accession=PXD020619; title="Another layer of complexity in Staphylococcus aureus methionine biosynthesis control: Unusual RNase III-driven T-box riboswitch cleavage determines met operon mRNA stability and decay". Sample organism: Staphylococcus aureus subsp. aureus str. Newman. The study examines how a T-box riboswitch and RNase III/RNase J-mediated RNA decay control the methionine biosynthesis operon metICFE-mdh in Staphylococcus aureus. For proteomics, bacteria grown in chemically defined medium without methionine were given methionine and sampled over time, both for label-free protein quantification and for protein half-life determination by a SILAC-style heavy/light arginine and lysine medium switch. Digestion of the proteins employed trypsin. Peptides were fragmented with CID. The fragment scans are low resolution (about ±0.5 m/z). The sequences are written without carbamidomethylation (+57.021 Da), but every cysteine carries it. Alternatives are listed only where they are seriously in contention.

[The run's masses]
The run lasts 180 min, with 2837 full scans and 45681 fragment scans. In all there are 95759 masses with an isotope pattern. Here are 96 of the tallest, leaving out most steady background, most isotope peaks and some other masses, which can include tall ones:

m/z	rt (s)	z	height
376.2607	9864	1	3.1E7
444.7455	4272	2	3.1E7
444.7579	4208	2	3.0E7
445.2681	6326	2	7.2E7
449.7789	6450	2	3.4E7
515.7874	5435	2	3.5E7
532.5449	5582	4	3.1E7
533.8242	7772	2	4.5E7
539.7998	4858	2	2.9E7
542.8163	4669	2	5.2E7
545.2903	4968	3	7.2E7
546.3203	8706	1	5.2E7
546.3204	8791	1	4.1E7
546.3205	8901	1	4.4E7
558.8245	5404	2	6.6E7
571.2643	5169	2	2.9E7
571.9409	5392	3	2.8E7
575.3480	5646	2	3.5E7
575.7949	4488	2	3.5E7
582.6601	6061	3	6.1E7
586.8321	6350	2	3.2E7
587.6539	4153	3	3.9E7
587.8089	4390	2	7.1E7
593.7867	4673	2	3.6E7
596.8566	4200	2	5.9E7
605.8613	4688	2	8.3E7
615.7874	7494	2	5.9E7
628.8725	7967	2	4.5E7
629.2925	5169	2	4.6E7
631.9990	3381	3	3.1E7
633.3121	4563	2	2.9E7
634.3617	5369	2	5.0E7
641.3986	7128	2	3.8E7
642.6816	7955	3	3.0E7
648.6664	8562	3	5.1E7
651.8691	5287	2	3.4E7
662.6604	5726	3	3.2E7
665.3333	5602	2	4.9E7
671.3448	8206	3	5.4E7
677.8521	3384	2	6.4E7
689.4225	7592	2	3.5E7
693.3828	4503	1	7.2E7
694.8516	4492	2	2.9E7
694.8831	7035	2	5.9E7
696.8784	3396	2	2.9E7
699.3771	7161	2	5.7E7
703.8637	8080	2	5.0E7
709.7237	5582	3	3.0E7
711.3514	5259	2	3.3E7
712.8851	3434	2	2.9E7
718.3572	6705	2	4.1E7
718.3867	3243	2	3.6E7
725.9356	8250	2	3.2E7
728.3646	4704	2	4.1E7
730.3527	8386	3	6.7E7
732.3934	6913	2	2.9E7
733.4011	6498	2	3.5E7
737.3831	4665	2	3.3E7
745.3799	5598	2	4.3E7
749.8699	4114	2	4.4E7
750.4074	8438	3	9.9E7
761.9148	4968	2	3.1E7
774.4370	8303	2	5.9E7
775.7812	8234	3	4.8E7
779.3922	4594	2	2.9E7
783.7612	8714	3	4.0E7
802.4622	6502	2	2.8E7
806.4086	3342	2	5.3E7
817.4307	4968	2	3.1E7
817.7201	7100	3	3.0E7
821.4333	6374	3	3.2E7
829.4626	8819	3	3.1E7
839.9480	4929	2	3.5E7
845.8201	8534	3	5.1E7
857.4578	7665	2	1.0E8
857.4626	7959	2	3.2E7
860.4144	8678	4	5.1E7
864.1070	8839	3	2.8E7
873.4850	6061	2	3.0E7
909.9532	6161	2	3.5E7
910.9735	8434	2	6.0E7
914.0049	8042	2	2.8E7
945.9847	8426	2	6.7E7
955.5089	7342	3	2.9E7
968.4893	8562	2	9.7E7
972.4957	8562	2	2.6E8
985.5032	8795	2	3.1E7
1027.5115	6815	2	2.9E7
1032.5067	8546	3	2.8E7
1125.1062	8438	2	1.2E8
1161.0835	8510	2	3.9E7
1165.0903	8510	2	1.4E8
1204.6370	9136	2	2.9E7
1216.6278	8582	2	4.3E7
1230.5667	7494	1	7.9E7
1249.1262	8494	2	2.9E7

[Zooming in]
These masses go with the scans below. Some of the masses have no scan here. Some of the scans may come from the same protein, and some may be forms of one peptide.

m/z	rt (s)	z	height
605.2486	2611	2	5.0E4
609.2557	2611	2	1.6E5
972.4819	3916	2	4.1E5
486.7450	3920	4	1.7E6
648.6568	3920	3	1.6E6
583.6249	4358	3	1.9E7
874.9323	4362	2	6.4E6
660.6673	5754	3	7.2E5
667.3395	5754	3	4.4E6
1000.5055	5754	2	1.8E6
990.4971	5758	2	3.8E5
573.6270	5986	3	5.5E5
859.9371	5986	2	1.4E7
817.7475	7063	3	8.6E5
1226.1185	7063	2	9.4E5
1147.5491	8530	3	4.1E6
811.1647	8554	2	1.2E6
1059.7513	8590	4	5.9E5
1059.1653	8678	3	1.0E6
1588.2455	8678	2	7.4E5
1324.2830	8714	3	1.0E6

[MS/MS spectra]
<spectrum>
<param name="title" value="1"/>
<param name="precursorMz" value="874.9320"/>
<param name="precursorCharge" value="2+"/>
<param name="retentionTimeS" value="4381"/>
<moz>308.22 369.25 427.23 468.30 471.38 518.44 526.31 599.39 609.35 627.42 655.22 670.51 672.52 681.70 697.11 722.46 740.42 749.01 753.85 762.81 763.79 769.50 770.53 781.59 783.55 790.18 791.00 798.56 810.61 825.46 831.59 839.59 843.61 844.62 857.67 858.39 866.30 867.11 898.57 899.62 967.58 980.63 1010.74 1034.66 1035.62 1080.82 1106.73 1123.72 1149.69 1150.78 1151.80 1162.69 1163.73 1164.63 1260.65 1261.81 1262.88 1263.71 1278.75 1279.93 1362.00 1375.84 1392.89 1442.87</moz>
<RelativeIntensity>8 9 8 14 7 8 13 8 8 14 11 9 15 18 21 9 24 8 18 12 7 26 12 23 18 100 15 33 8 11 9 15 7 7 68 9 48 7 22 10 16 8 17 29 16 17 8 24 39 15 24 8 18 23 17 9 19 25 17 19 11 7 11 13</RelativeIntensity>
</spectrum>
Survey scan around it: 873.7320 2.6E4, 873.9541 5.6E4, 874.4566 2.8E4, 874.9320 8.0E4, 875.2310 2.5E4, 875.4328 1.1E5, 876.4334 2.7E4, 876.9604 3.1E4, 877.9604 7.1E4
Interpreted peaks: 427.23 = y3 +IER(+10.01), 526.31 = y4 +V, 769.50 = y6 +NE, 898.57 = y7 +E, 1034.66 = y8 +K(+8.01), 1149.69 = y9 +D, 1278.75 = y10 +E, 1392.89 = y11 +N, 697.11 = y11²⁺, 790.18 = y12²⁺ +W, 471.38 = b4, 980.63 = b8, 1375.84 = y11-NH3, 866.30 = prec-H2O²⁺, 770.53 = y6 isotope, 899.62 = y7 isotope, 1035.62 = y8 isotope, 1150.78 = y9 isotope
Peptide matches:
1. GLWNEDK(+8.01)ENEVIER(+10.01) (prob. 99%)
Protein: Pyruvate dehydrogenase E1 component subunit alpha (pdhA, P60089)

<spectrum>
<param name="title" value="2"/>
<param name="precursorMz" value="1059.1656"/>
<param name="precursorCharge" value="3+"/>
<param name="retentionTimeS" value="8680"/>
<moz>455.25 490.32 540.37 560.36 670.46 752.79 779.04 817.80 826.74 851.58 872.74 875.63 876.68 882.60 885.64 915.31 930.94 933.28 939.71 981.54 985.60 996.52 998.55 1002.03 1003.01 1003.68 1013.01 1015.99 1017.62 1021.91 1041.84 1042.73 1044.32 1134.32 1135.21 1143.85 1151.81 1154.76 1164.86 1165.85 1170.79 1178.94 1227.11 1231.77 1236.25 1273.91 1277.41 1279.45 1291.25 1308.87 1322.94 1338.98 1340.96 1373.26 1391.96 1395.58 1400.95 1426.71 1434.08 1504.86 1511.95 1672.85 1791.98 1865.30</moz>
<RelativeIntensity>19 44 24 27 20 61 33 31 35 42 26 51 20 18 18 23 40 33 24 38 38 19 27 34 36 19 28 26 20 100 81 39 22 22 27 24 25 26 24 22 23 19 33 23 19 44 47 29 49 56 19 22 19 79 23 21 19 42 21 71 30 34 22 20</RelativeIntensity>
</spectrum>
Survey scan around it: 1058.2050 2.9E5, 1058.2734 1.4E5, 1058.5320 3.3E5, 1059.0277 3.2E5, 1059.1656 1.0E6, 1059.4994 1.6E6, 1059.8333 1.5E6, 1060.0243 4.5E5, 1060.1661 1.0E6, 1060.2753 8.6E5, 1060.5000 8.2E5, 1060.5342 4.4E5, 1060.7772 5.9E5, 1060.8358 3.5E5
Interpreted peaks: 560.36 = y4, 851.58 = y6 +QY, 1164.86 = y9 +LAE, 752.79 = y12²⁺ +PQN, 817.80 = y13²⁺ +M, 875.63 = y14²⁺ +D, 1021.91 = y16²⁺ +YE, 1143.85 = y18²⁺ +IM, 1273.91 = y20²⁺ +ME, 1003.68 = b9, 1426.71 = b12 +MYE, 1672.85 = b14 +DM, 885.64 = b15²⁺ +P, 1227.11 = b21²⁺, 1308.87 = b22²⁺ +Y, 1373.26 = b23²⁺ +E, 985.60 = b9-H2O, 1165.85 = y9 isotope
Peptide matches:
1. QTVTSLMEIMYEDMPQNLAEQYEIYK(+8.01) (prob. 99%)
Protein: Pyruvate dehydrogenase E1 component subunit alpha (pdhA, P60089)

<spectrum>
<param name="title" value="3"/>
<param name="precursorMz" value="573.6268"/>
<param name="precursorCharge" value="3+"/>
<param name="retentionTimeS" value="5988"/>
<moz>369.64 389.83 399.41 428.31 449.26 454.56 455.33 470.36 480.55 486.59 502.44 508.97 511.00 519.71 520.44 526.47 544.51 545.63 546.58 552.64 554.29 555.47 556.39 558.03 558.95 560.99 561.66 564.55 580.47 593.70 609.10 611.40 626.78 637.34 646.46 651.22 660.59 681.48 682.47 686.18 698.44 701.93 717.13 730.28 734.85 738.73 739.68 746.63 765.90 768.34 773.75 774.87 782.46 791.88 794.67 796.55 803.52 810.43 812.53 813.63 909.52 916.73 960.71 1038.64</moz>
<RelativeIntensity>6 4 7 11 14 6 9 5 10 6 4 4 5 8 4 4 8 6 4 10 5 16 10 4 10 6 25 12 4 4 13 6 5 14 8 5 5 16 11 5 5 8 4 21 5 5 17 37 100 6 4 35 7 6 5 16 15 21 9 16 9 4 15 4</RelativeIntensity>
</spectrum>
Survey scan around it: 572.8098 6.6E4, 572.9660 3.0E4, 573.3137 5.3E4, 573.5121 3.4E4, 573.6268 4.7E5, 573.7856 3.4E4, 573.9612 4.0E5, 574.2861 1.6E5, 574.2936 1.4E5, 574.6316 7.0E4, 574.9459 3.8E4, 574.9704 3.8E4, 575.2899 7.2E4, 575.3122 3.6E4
Interpreted peaks: 449.26 = y3 +TYR(+10.01), 580.47 = y4 +M, 681.48 = y5 +T, 810.43 = y6 +E, 646.46 = y11²⁺, 739.68 = y13²⁺ +GE, 774.87 = y14²⁺ +A, 428.31 = b5, 796.55 = b9, 909.52 = b10 +I, 455.33 = b10²⁺, 1038.64 = b11 +E, 519.71 = b11²⁺, 609.10 = y10-H2O²⁺, 765.90 = y14-H2O²⁺
Peptide matches:
1. AVAGEGPTLIETMTYR(+10.01) (prob. 99%)
Protein: Pyruvate dehydrogenase E1 component subunit alpha (pdhA, P60089)

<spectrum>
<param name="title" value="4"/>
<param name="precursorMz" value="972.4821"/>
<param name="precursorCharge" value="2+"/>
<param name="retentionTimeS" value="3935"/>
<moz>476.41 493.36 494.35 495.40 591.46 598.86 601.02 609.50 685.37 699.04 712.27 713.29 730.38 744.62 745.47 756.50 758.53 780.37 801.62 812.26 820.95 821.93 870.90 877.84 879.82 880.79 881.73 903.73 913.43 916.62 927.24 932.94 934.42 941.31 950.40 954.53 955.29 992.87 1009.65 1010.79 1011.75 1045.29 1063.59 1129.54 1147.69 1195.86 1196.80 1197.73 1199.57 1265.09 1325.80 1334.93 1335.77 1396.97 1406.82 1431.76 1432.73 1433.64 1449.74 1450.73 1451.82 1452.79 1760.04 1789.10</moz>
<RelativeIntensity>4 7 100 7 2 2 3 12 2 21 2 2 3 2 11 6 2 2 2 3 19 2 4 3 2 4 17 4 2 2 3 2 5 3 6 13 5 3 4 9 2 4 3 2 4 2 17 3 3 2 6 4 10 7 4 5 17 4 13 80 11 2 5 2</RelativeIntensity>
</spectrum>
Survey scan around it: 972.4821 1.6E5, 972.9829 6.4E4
Interpreted peaks: 494.35 = y4, 609.50 = y5 +D, 745.47 = y6 +K(+8.01), 881.73 = y7 +K(+8.01), 1010.79 = y8 +E, 1196.80 = y9 +W, 1325.80 = y10 +E, 1396.97 = y11 +A, 699.04 = y11²⁺, 756.50 = y12²⁺ +D, 820.95 = y13²⁺ +E, 934.42 = b8, 1063.59 = b9 +E, 1199.57 = b10 +K(+8.01), 1335.77 = b11 +K(+8.01), 1450.73 = b12 +D, 1760.04 = b15 +PLV, 476.41 = y4-H2O, 730.38 = b7-H2O, 916.62 = b8-H2O, 1432.73 = b12-H2O, 495.40 = y4 isotope, 1011.75 = y8 isotope, 1197.73 = y9 isotope, 1451.82 = b12 isotope
Peptide matches:
1. TSDEDAEWEK(+8.01)K(+8.01)DPLVR(+10.01) (prob. 99%)
Protein: Pyruvate dehydrogenase E1 component subunit alpha (pdhA, P60089)

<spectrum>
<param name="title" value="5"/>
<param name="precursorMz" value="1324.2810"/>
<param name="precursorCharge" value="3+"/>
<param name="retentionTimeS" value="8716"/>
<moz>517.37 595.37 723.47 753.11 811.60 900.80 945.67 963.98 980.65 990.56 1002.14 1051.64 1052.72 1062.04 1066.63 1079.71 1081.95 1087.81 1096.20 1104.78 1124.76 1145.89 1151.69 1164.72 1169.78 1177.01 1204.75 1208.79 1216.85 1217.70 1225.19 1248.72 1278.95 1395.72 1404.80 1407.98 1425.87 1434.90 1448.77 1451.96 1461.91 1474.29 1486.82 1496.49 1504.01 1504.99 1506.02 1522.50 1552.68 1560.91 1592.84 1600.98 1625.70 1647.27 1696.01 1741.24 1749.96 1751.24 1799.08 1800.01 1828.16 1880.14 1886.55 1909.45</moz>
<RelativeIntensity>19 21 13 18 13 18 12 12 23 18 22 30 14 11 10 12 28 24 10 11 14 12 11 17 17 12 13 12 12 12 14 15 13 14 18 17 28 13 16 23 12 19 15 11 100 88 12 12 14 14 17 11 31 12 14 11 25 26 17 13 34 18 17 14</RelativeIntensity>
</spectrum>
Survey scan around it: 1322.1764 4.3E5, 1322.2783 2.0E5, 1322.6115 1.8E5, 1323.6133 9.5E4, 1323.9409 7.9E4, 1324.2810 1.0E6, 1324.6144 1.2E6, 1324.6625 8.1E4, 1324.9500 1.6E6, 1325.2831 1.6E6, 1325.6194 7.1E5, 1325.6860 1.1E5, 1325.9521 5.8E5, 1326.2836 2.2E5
Interpreted peaks: 723.47 = y5, 980.65 = y7 +EQ, 1051.64 = y8 +A, 1164.72 = y9 +L, 1504.01 = y12 +PQN, 1749.96 = y14 +DM, 1104.78 = y27³⁺, 1124.76 = b10, 1425.87 = b13 +TSL, 1799.08 = b16 +MEI, 1496.49 = b26²⁺, 1560.91 = b27²⁺ +E, 1451.96 = b25-H2O²⁺, 1052.72 = y8 isotope, 1504.99 = y12 isotope, 1800.01 = b16 isotope
Peptide matches:
1. EADNTEK(+8.01)QTVTSLMEIMYEDMPQNLAEQYEIYK(+8.01) (prob. 90%)
Protein: Pyruvate dehydrogenase E1 component subunit alpha (pdhA, P60089)

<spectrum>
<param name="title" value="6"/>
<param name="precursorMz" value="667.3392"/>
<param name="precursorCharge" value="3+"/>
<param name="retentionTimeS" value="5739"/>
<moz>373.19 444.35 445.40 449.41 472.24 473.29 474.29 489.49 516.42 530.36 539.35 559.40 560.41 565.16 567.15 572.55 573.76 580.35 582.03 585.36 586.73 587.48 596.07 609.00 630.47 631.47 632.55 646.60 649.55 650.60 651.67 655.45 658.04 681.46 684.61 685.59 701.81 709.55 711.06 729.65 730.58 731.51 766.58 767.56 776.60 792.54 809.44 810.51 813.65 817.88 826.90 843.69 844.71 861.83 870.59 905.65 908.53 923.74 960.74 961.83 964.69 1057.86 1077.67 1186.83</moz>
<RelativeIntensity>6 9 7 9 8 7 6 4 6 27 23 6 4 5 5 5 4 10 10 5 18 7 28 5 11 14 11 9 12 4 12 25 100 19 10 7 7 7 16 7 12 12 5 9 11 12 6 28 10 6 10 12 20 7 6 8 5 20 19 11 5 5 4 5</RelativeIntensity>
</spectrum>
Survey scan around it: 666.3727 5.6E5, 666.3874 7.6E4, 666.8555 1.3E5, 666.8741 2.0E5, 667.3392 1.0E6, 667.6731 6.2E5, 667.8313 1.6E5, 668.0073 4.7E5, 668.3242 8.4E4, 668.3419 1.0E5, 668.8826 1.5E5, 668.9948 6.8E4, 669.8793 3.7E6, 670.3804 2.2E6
Relative to scan 3, this peptide measures about 281.14 Da heavier. Recurring here: scan 3's y3, y4, y5, y6 and y11²⁺. Moved by the same mass, divided by the ion's charge: scan 3's b5 to 709.55 (b7 here), b9 to 1077.67 (b11 here), b10²⁺ to 596.07 (b12²⁺ here).
Interpreted peaks: 449.41 = y3 +TYR(+10.01), 580.35 = y4 +M, 681.46 = y5 +T, 810.51 = y6 +E, 646.60 = y11²⁺, 709.55 = b7, 766.58 = b8 +G, 964.69 = b10 +PT, 1077.67 = b11 +L, 539.35 = b11²⁺, 596.07 = b12²⁺ +I, 776.60 = b15²⁺ +ETM, 826.90 = b16²⁺ +T, 908.53 = b17²⁺ +Y, 792.54 = y6-H2O, 730.58 = y13-H2O²⁺, 530.36 = b11-H2O²⁺, 651.67 = b13-H2O²⁺, 767.56 = b15-H2O²⁺, 711.06 = y12²⁺ or b14²⁺
Peptide matches:
1. DR(+10.01)AVAGEGPTLIETMTYR(+10.01) (prob. 99%)
Protein: Pyruvate dehydrogenase E1 component subunit alpha (pdhA, P60089)

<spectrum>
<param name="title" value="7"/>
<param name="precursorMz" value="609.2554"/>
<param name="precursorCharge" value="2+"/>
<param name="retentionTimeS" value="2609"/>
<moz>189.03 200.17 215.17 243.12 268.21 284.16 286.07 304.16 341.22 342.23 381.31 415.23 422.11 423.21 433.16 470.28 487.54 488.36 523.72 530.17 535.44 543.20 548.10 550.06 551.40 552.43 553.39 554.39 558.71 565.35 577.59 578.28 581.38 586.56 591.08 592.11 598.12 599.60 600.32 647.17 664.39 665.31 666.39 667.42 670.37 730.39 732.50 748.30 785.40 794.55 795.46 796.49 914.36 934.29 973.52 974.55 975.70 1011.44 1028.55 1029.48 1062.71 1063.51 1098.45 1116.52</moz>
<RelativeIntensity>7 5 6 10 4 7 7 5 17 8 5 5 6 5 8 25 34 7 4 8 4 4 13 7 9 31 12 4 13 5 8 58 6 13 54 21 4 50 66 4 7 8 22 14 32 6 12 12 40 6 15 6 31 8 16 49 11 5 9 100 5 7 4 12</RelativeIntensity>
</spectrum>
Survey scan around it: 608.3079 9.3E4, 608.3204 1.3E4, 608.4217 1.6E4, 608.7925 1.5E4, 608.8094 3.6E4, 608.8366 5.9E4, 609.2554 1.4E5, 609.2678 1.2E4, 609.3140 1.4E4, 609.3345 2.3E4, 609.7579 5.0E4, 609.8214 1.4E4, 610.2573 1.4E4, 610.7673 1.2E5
Compared with scan 4, this peptide measures about 726.45 Da lighter. Shared peaks include scan 4's b8 and b9. Shifted by that mass: that scan's y8 to 284.16 (y2 here), y9 to 470.28 (y3 here), y11 to 670.37 (y5 here).
Interpreted peaks: 284.16 = y2 +EK(+8.01), 470.28 = y3 +W, 670.37 = y5 +AE, 785.40 = y6 +D, 914.36 = y7 +E, 1029.48 = y8 +D, 1116.52 = y9 +S, 558.71 = y9²⁺, 189.03 = b2 +TS, 304.16 = b3 +D, 433.16 = b4 +E, 548.10 = b5 +D, 748.30 = b7 +AE, 934.29 = b8 +W, 1063.51 = b9 +E, 581.38 = y4-H2O, 1011.44 = y8-H2O, 1098.45 = y9-H2O, 286.07 = b3-H2O, 415.23 = b4-H2O, 530.17 = b5-H2O, 730.39 = b7-H2O, 600.32 = prec-H2O²⁺
Peptide matches:
1. TSDEDAEWEK(+8.01) (prob. 99%)
Protein: Pyruvate dehydrogenase E1 component subunit alpha (pdhA, P60089)

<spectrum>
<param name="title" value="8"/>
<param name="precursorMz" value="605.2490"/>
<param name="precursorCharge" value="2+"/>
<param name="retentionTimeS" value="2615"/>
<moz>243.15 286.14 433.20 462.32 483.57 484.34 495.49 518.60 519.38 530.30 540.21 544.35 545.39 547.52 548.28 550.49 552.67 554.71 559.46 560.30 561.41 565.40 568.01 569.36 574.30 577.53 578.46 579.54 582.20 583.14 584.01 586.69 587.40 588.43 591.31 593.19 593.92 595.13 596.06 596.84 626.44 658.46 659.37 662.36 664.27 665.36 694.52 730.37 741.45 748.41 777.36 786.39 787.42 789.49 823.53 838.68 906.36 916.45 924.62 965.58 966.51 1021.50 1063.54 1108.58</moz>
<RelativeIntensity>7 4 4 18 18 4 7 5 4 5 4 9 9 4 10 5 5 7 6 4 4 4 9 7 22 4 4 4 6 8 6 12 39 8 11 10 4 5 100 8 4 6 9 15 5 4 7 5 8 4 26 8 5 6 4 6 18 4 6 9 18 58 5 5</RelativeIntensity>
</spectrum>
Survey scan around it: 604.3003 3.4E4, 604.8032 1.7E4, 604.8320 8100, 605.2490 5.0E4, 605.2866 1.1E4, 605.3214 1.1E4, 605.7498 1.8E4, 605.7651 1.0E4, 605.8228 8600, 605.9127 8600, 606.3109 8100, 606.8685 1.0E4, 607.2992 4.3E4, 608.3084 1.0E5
Against scan 7, the neutral mass is about 8.01 Da lighter. The peaks in common include scan 7's b4, b5, b7 and b9. Moved by the same mass: scan 7's y3 to 462.32, y5 to 662.36, y6 to 777.36, y7 to 906.36, y8 to 1021.50.
Interpreted peaks: 462.32 = y3 +WEK, 591.31 = y4 +E, 662.36 = y5 +A, 777.36 = y6 +D, 906.36 = y7 +E, 1021.50 = y8 +D, 1108.58 = y9 +S, 433.20 = b4, 548.28 = b5 +D, 748.41 = b7 +AE, 1063.54 = b9 +WE, 574.30 = y4-NH3, 286.14 = b3-H2O, 530.30 = b5-H2O, 730.37 = b7-H2O, 916.45 = b8-H2O, 596.06 = prec-H2O²⁺
Peptide matches:
1. TSDEDAEWEK (prob. 99%)
Protein: Pyruvate dehydrogenase E1 component subunit alpha (pdhA, P60089)

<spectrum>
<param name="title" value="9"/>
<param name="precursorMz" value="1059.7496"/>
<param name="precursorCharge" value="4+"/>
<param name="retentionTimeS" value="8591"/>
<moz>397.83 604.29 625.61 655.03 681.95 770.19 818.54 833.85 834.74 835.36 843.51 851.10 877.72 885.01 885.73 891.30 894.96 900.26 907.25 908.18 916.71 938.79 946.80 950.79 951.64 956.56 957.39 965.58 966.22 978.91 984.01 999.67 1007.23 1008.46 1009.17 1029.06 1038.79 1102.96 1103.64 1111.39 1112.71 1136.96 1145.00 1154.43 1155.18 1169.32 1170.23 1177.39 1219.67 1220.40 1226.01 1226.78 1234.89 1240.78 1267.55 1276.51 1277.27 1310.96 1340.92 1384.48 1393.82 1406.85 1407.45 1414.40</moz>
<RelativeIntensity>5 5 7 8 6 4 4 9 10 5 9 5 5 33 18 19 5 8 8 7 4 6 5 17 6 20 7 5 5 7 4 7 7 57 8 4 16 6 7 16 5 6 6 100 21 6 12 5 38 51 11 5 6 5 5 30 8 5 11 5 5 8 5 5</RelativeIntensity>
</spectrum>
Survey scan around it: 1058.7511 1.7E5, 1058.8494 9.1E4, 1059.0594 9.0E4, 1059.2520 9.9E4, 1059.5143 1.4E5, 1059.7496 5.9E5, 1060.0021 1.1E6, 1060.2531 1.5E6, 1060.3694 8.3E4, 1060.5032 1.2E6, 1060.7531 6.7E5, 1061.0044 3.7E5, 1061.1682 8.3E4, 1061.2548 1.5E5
Interpreted peaks: 885.01 = y14²⁺, 950.79 = y15²⁺ +M, 1154.43 = y18²⁺ +YED, 1219.67 = y19²⁺ +M, 1276.51 = y20²⁺ +I, 1340.92 = y21²⁺ +E, 843.51 = b15²⁺, 900.26 = b16²⁺ +I, 965.58 = b17²⁺ +M, 1111.39 = b19²⁺ +YE, 956.56 = b17-H2O²⁺, 1008.46 = b9-NH3 or y16²⁺, 1226.01 = b21-NH3²⁺ or b21-H2O²⁺
Peptide matches:
1. EADNTEK(+8.01)QTVTSLMEIMYEDMPQNLAEQYEIYK(+8.01)EK(+8.01) (prob. 60%)
Protein: Pyruvate dehydrogenase E1 component subunit alpha (pdhA, P60089), if the peptide is right

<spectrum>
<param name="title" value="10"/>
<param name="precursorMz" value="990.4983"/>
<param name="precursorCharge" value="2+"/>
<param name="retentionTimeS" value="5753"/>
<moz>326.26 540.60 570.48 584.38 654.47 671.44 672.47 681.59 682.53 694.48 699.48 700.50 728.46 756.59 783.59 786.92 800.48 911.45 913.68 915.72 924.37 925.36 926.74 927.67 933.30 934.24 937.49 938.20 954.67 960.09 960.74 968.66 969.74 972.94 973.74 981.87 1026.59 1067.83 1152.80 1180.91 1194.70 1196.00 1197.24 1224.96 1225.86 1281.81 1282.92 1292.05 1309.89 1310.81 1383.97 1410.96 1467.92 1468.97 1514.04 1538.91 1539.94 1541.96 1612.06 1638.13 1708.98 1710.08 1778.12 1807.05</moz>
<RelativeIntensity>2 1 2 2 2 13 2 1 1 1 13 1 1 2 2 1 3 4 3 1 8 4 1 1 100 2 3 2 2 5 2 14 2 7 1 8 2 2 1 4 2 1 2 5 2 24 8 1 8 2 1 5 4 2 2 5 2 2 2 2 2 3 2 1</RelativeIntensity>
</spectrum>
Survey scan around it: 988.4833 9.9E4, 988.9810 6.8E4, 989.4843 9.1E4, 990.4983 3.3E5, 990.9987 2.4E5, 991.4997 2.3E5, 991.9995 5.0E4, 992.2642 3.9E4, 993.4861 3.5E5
Interpreted peaks: 671.44 = y5, 800.48 = y6 +E, 913.68 = y7 +I, 1224.96 = y10 +PTL, 1281.81 = y11 +G, 1467.92 = y13 +GE, 1538.91 = y14 +A, 1638.13 = y15 +V, 933.30 = y17²⁺ +RA, 699.48 = b7, 756.59 = b8 +G, 954.67 = b10 +PT, 1067.83 = b11 +L, 1180.91 = b12 +I, 1309.89 = b13 +E, 1541.96 = b15 +TM, 924.37 = y17-H2O²⁺, 682.53 = b7-NH3, 937.49 = b10-NH3, 981.87 = prec-H2O²⁺, 672.47 = y5 isotope, 700.50 = b7 isotope, 1225.86 = y10 isotope, 1282.92 = y11 isotope, 1310.81 = b13 isotope, 1468.97 = y13 isotope, 1539.94 = y14 isotope
Peptide matches:
1. DRAVAGEGPTLIETMTYR (prob. 99%)
Protein: Pyruvate dehydrogenase E1 component subunit alpha (pdhA, P60089)

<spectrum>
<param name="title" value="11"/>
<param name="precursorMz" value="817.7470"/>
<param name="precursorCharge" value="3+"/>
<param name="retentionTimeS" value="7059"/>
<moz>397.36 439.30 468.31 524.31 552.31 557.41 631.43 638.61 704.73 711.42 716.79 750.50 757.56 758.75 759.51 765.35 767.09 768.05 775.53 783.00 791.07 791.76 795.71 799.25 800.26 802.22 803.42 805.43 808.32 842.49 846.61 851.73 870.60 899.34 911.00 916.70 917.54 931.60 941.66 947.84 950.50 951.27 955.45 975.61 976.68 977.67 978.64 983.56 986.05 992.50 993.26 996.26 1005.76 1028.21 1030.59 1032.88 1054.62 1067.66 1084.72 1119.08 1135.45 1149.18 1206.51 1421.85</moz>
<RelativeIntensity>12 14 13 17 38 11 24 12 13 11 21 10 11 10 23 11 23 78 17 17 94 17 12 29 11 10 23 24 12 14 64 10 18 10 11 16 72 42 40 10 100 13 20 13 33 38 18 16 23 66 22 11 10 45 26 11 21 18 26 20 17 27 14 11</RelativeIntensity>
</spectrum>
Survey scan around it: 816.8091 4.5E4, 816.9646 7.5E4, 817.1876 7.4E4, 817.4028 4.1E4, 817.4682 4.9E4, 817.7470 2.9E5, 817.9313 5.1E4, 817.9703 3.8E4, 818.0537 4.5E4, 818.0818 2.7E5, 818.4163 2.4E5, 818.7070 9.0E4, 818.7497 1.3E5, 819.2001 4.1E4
Interpreted peaks: 397.36 = y3 +LEK(+8.01), 468.31 = y4 +A, 631.43 = y5 +Y, 759.51 = y6 +Q, 846.61 = y7 +S, 917.54 = y8 +A, 1030.59 = y9 +L, 851.73 = y16²⁺, 950.50 = y18²⁺ +PT, 986.05 = y19²⁺ +A, 1067.66 = y20²⁺ +Y, 552.31 = b5, 750.50 = b7 +PT, 1421.85 = b14, 711.42 = b14²⁺, 768.05 = b15²⁺ +L, 911.00 = b18²⁺ +ASQ, 992.50 = b19²⁺ +Y, 1028.21 = b20²⁺ +A, 1084.72 = b21²⁺ +L, 1149.18 = b22²⁺ +E, 941.66 = y18-H2O²⁺, 638.61 = b13-H2O²⁺, 983.56 = b19-H2O²⁺, 524.31 = a5, 803.42 = b8-H2O or b16²⁺
Peptide matches:
1. LGFYAPTAGQEASQLASQYALEK(+8.01) (prob. 99%)
Protein: Pyruvate dehydrogenase E1 component subunit alpha (pdhA, P60089)

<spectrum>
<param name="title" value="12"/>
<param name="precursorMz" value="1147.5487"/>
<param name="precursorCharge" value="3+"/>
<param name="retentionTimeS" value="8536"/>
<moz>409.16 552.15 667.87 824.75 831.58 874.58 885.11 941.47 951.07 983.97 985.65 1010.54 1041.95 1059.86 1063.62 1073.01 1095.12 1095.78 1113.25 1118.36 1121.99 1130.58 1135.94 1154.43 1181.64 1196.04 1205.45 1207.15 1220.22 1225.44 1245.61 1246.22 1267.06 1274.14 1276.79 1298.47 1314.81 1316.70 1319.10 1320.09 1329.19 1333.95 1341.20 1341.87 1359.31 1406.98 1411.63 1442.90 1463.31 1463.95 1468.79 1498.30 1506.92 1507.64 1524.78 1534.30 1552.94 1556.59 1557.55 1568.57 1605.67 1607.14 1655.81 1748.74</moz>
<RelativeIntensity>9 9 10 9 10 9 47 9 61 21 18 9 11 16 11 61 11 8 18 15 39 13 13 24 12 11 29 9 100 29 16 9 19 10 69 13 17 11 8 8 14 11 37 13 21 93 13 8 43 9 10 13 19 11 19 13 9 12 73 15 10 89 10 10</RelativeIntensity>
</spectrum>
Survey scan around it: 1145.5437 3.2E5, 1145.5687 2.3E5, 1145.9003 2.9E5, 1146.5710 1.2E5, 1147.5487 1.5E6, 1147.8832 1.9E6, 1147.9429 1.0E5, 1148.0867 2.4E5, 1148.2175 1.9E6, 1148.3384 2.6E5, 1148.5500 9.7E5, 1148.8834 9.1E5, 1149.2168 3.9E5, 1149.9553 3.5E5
Interpreted peaks: 1245.61 = y9, 1316.70 = y10 +A, 885.11 = y14²⁺, 1073.01 = y17²⁺ +EDM, 1556.59 = y25²⁺
Peptide matches:
1. QTVTSLMEIMYEDMPQNLAEQYEIYK(+8.01)EK(+8.01) (prob. 60%)
Protein: Pyruvate dehydrogenase E1 component subunit alpha (pdhA, P60089), if the peptide is right

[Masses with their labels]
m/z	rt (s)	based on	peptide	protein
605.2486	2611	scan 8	TSDEDAEWEK	pdhA
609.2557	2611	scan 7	TSDEDAEWEK(+8.01)	pdhA
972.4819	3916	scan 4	TSDEDAEWEK(+8.01)K(+8.01)DPLVR(+10.01)	pdhA
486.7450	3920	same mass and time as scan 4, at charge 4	TSDEDAEWEK(+8.01)K(+8.01)DPLVR(+10.01)	pdhA
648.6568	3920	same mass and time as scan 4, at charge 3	TSDEDAEWEK(+8.01)K(+8.01)DPLVR(+10.01)	pdhA
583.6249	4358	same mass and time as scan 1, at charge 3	GLWNEDK(+8.01)ENEVIER(+10.01)	pdhA
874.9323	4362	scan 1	GLWNEDK(+8.01)ENEVIER(+10.01)	pdhA
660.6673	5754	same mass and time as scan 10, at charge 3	DRAVAGEGPTLIETMTYR	pdhA
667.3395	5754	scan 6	DR(+10.01)AVAGEGPTLIETMTYR(+10.01)	pdhA
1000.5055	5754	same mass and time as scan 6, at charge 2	DR(+10.01)AVAGEGPTLIETMTYR(+10.01)	pdhA
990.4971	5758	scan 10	DRAVAGEGPTLIETMTYR	pdhA
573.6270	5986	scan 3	AVAGEGPTLIETMTYR(+10.01)	pdhA
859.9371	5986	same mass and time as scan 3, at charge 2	AVAGEGPTLIETMTYR(+10.01)	pdhA
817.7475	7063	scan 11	LGFYAPTAGQEASQLASQYALEK(+8.01)	pdhA
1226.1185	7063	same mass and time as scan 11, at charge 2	LGFYAPTAGQEASQLASQYALEK(+8.01)	pdhA
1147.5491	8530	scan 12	QTVTSLMEIMYEDMPQNLAEQYEIYK(+8.01)EK(+8.01) (uncertain)	pdhA, if the peptide is right
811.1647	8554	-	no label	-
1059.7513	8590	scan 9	EADNTEK(+8.01)QTVTSLMEIMYEDMPQNLAEQYEIYK(+8.01)EK(+8.01) (uncertain)	pdhA, if the peptide is right
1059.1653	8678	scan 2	QTVTSLMEIMYEDMPQNLAEQYEIYK(+8.01)	pdhA
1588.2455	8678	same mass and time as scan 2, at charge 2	QTVTSLMEIMYEDMPQNLAEQYEIYK(+8.01)	pdhA
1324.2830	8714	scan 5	EADNTEK(+8.01)QTVTSLMEIMYEDMPQNLAEQYEIYK(+8.01)	pdhA

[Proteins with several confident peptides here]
- Scans 1, 2, 3, 4, 5, 6, 7, 8, 10 and 11: 8 peptides of Pyruvate dehydrogenase E1 component subunit alpha (pdhA, P60089). These scans cover residues 74-96, 252-269, 285-300, 309-322 and 333-365 of its 370 residues. Scans 9 and 12 may belong here too.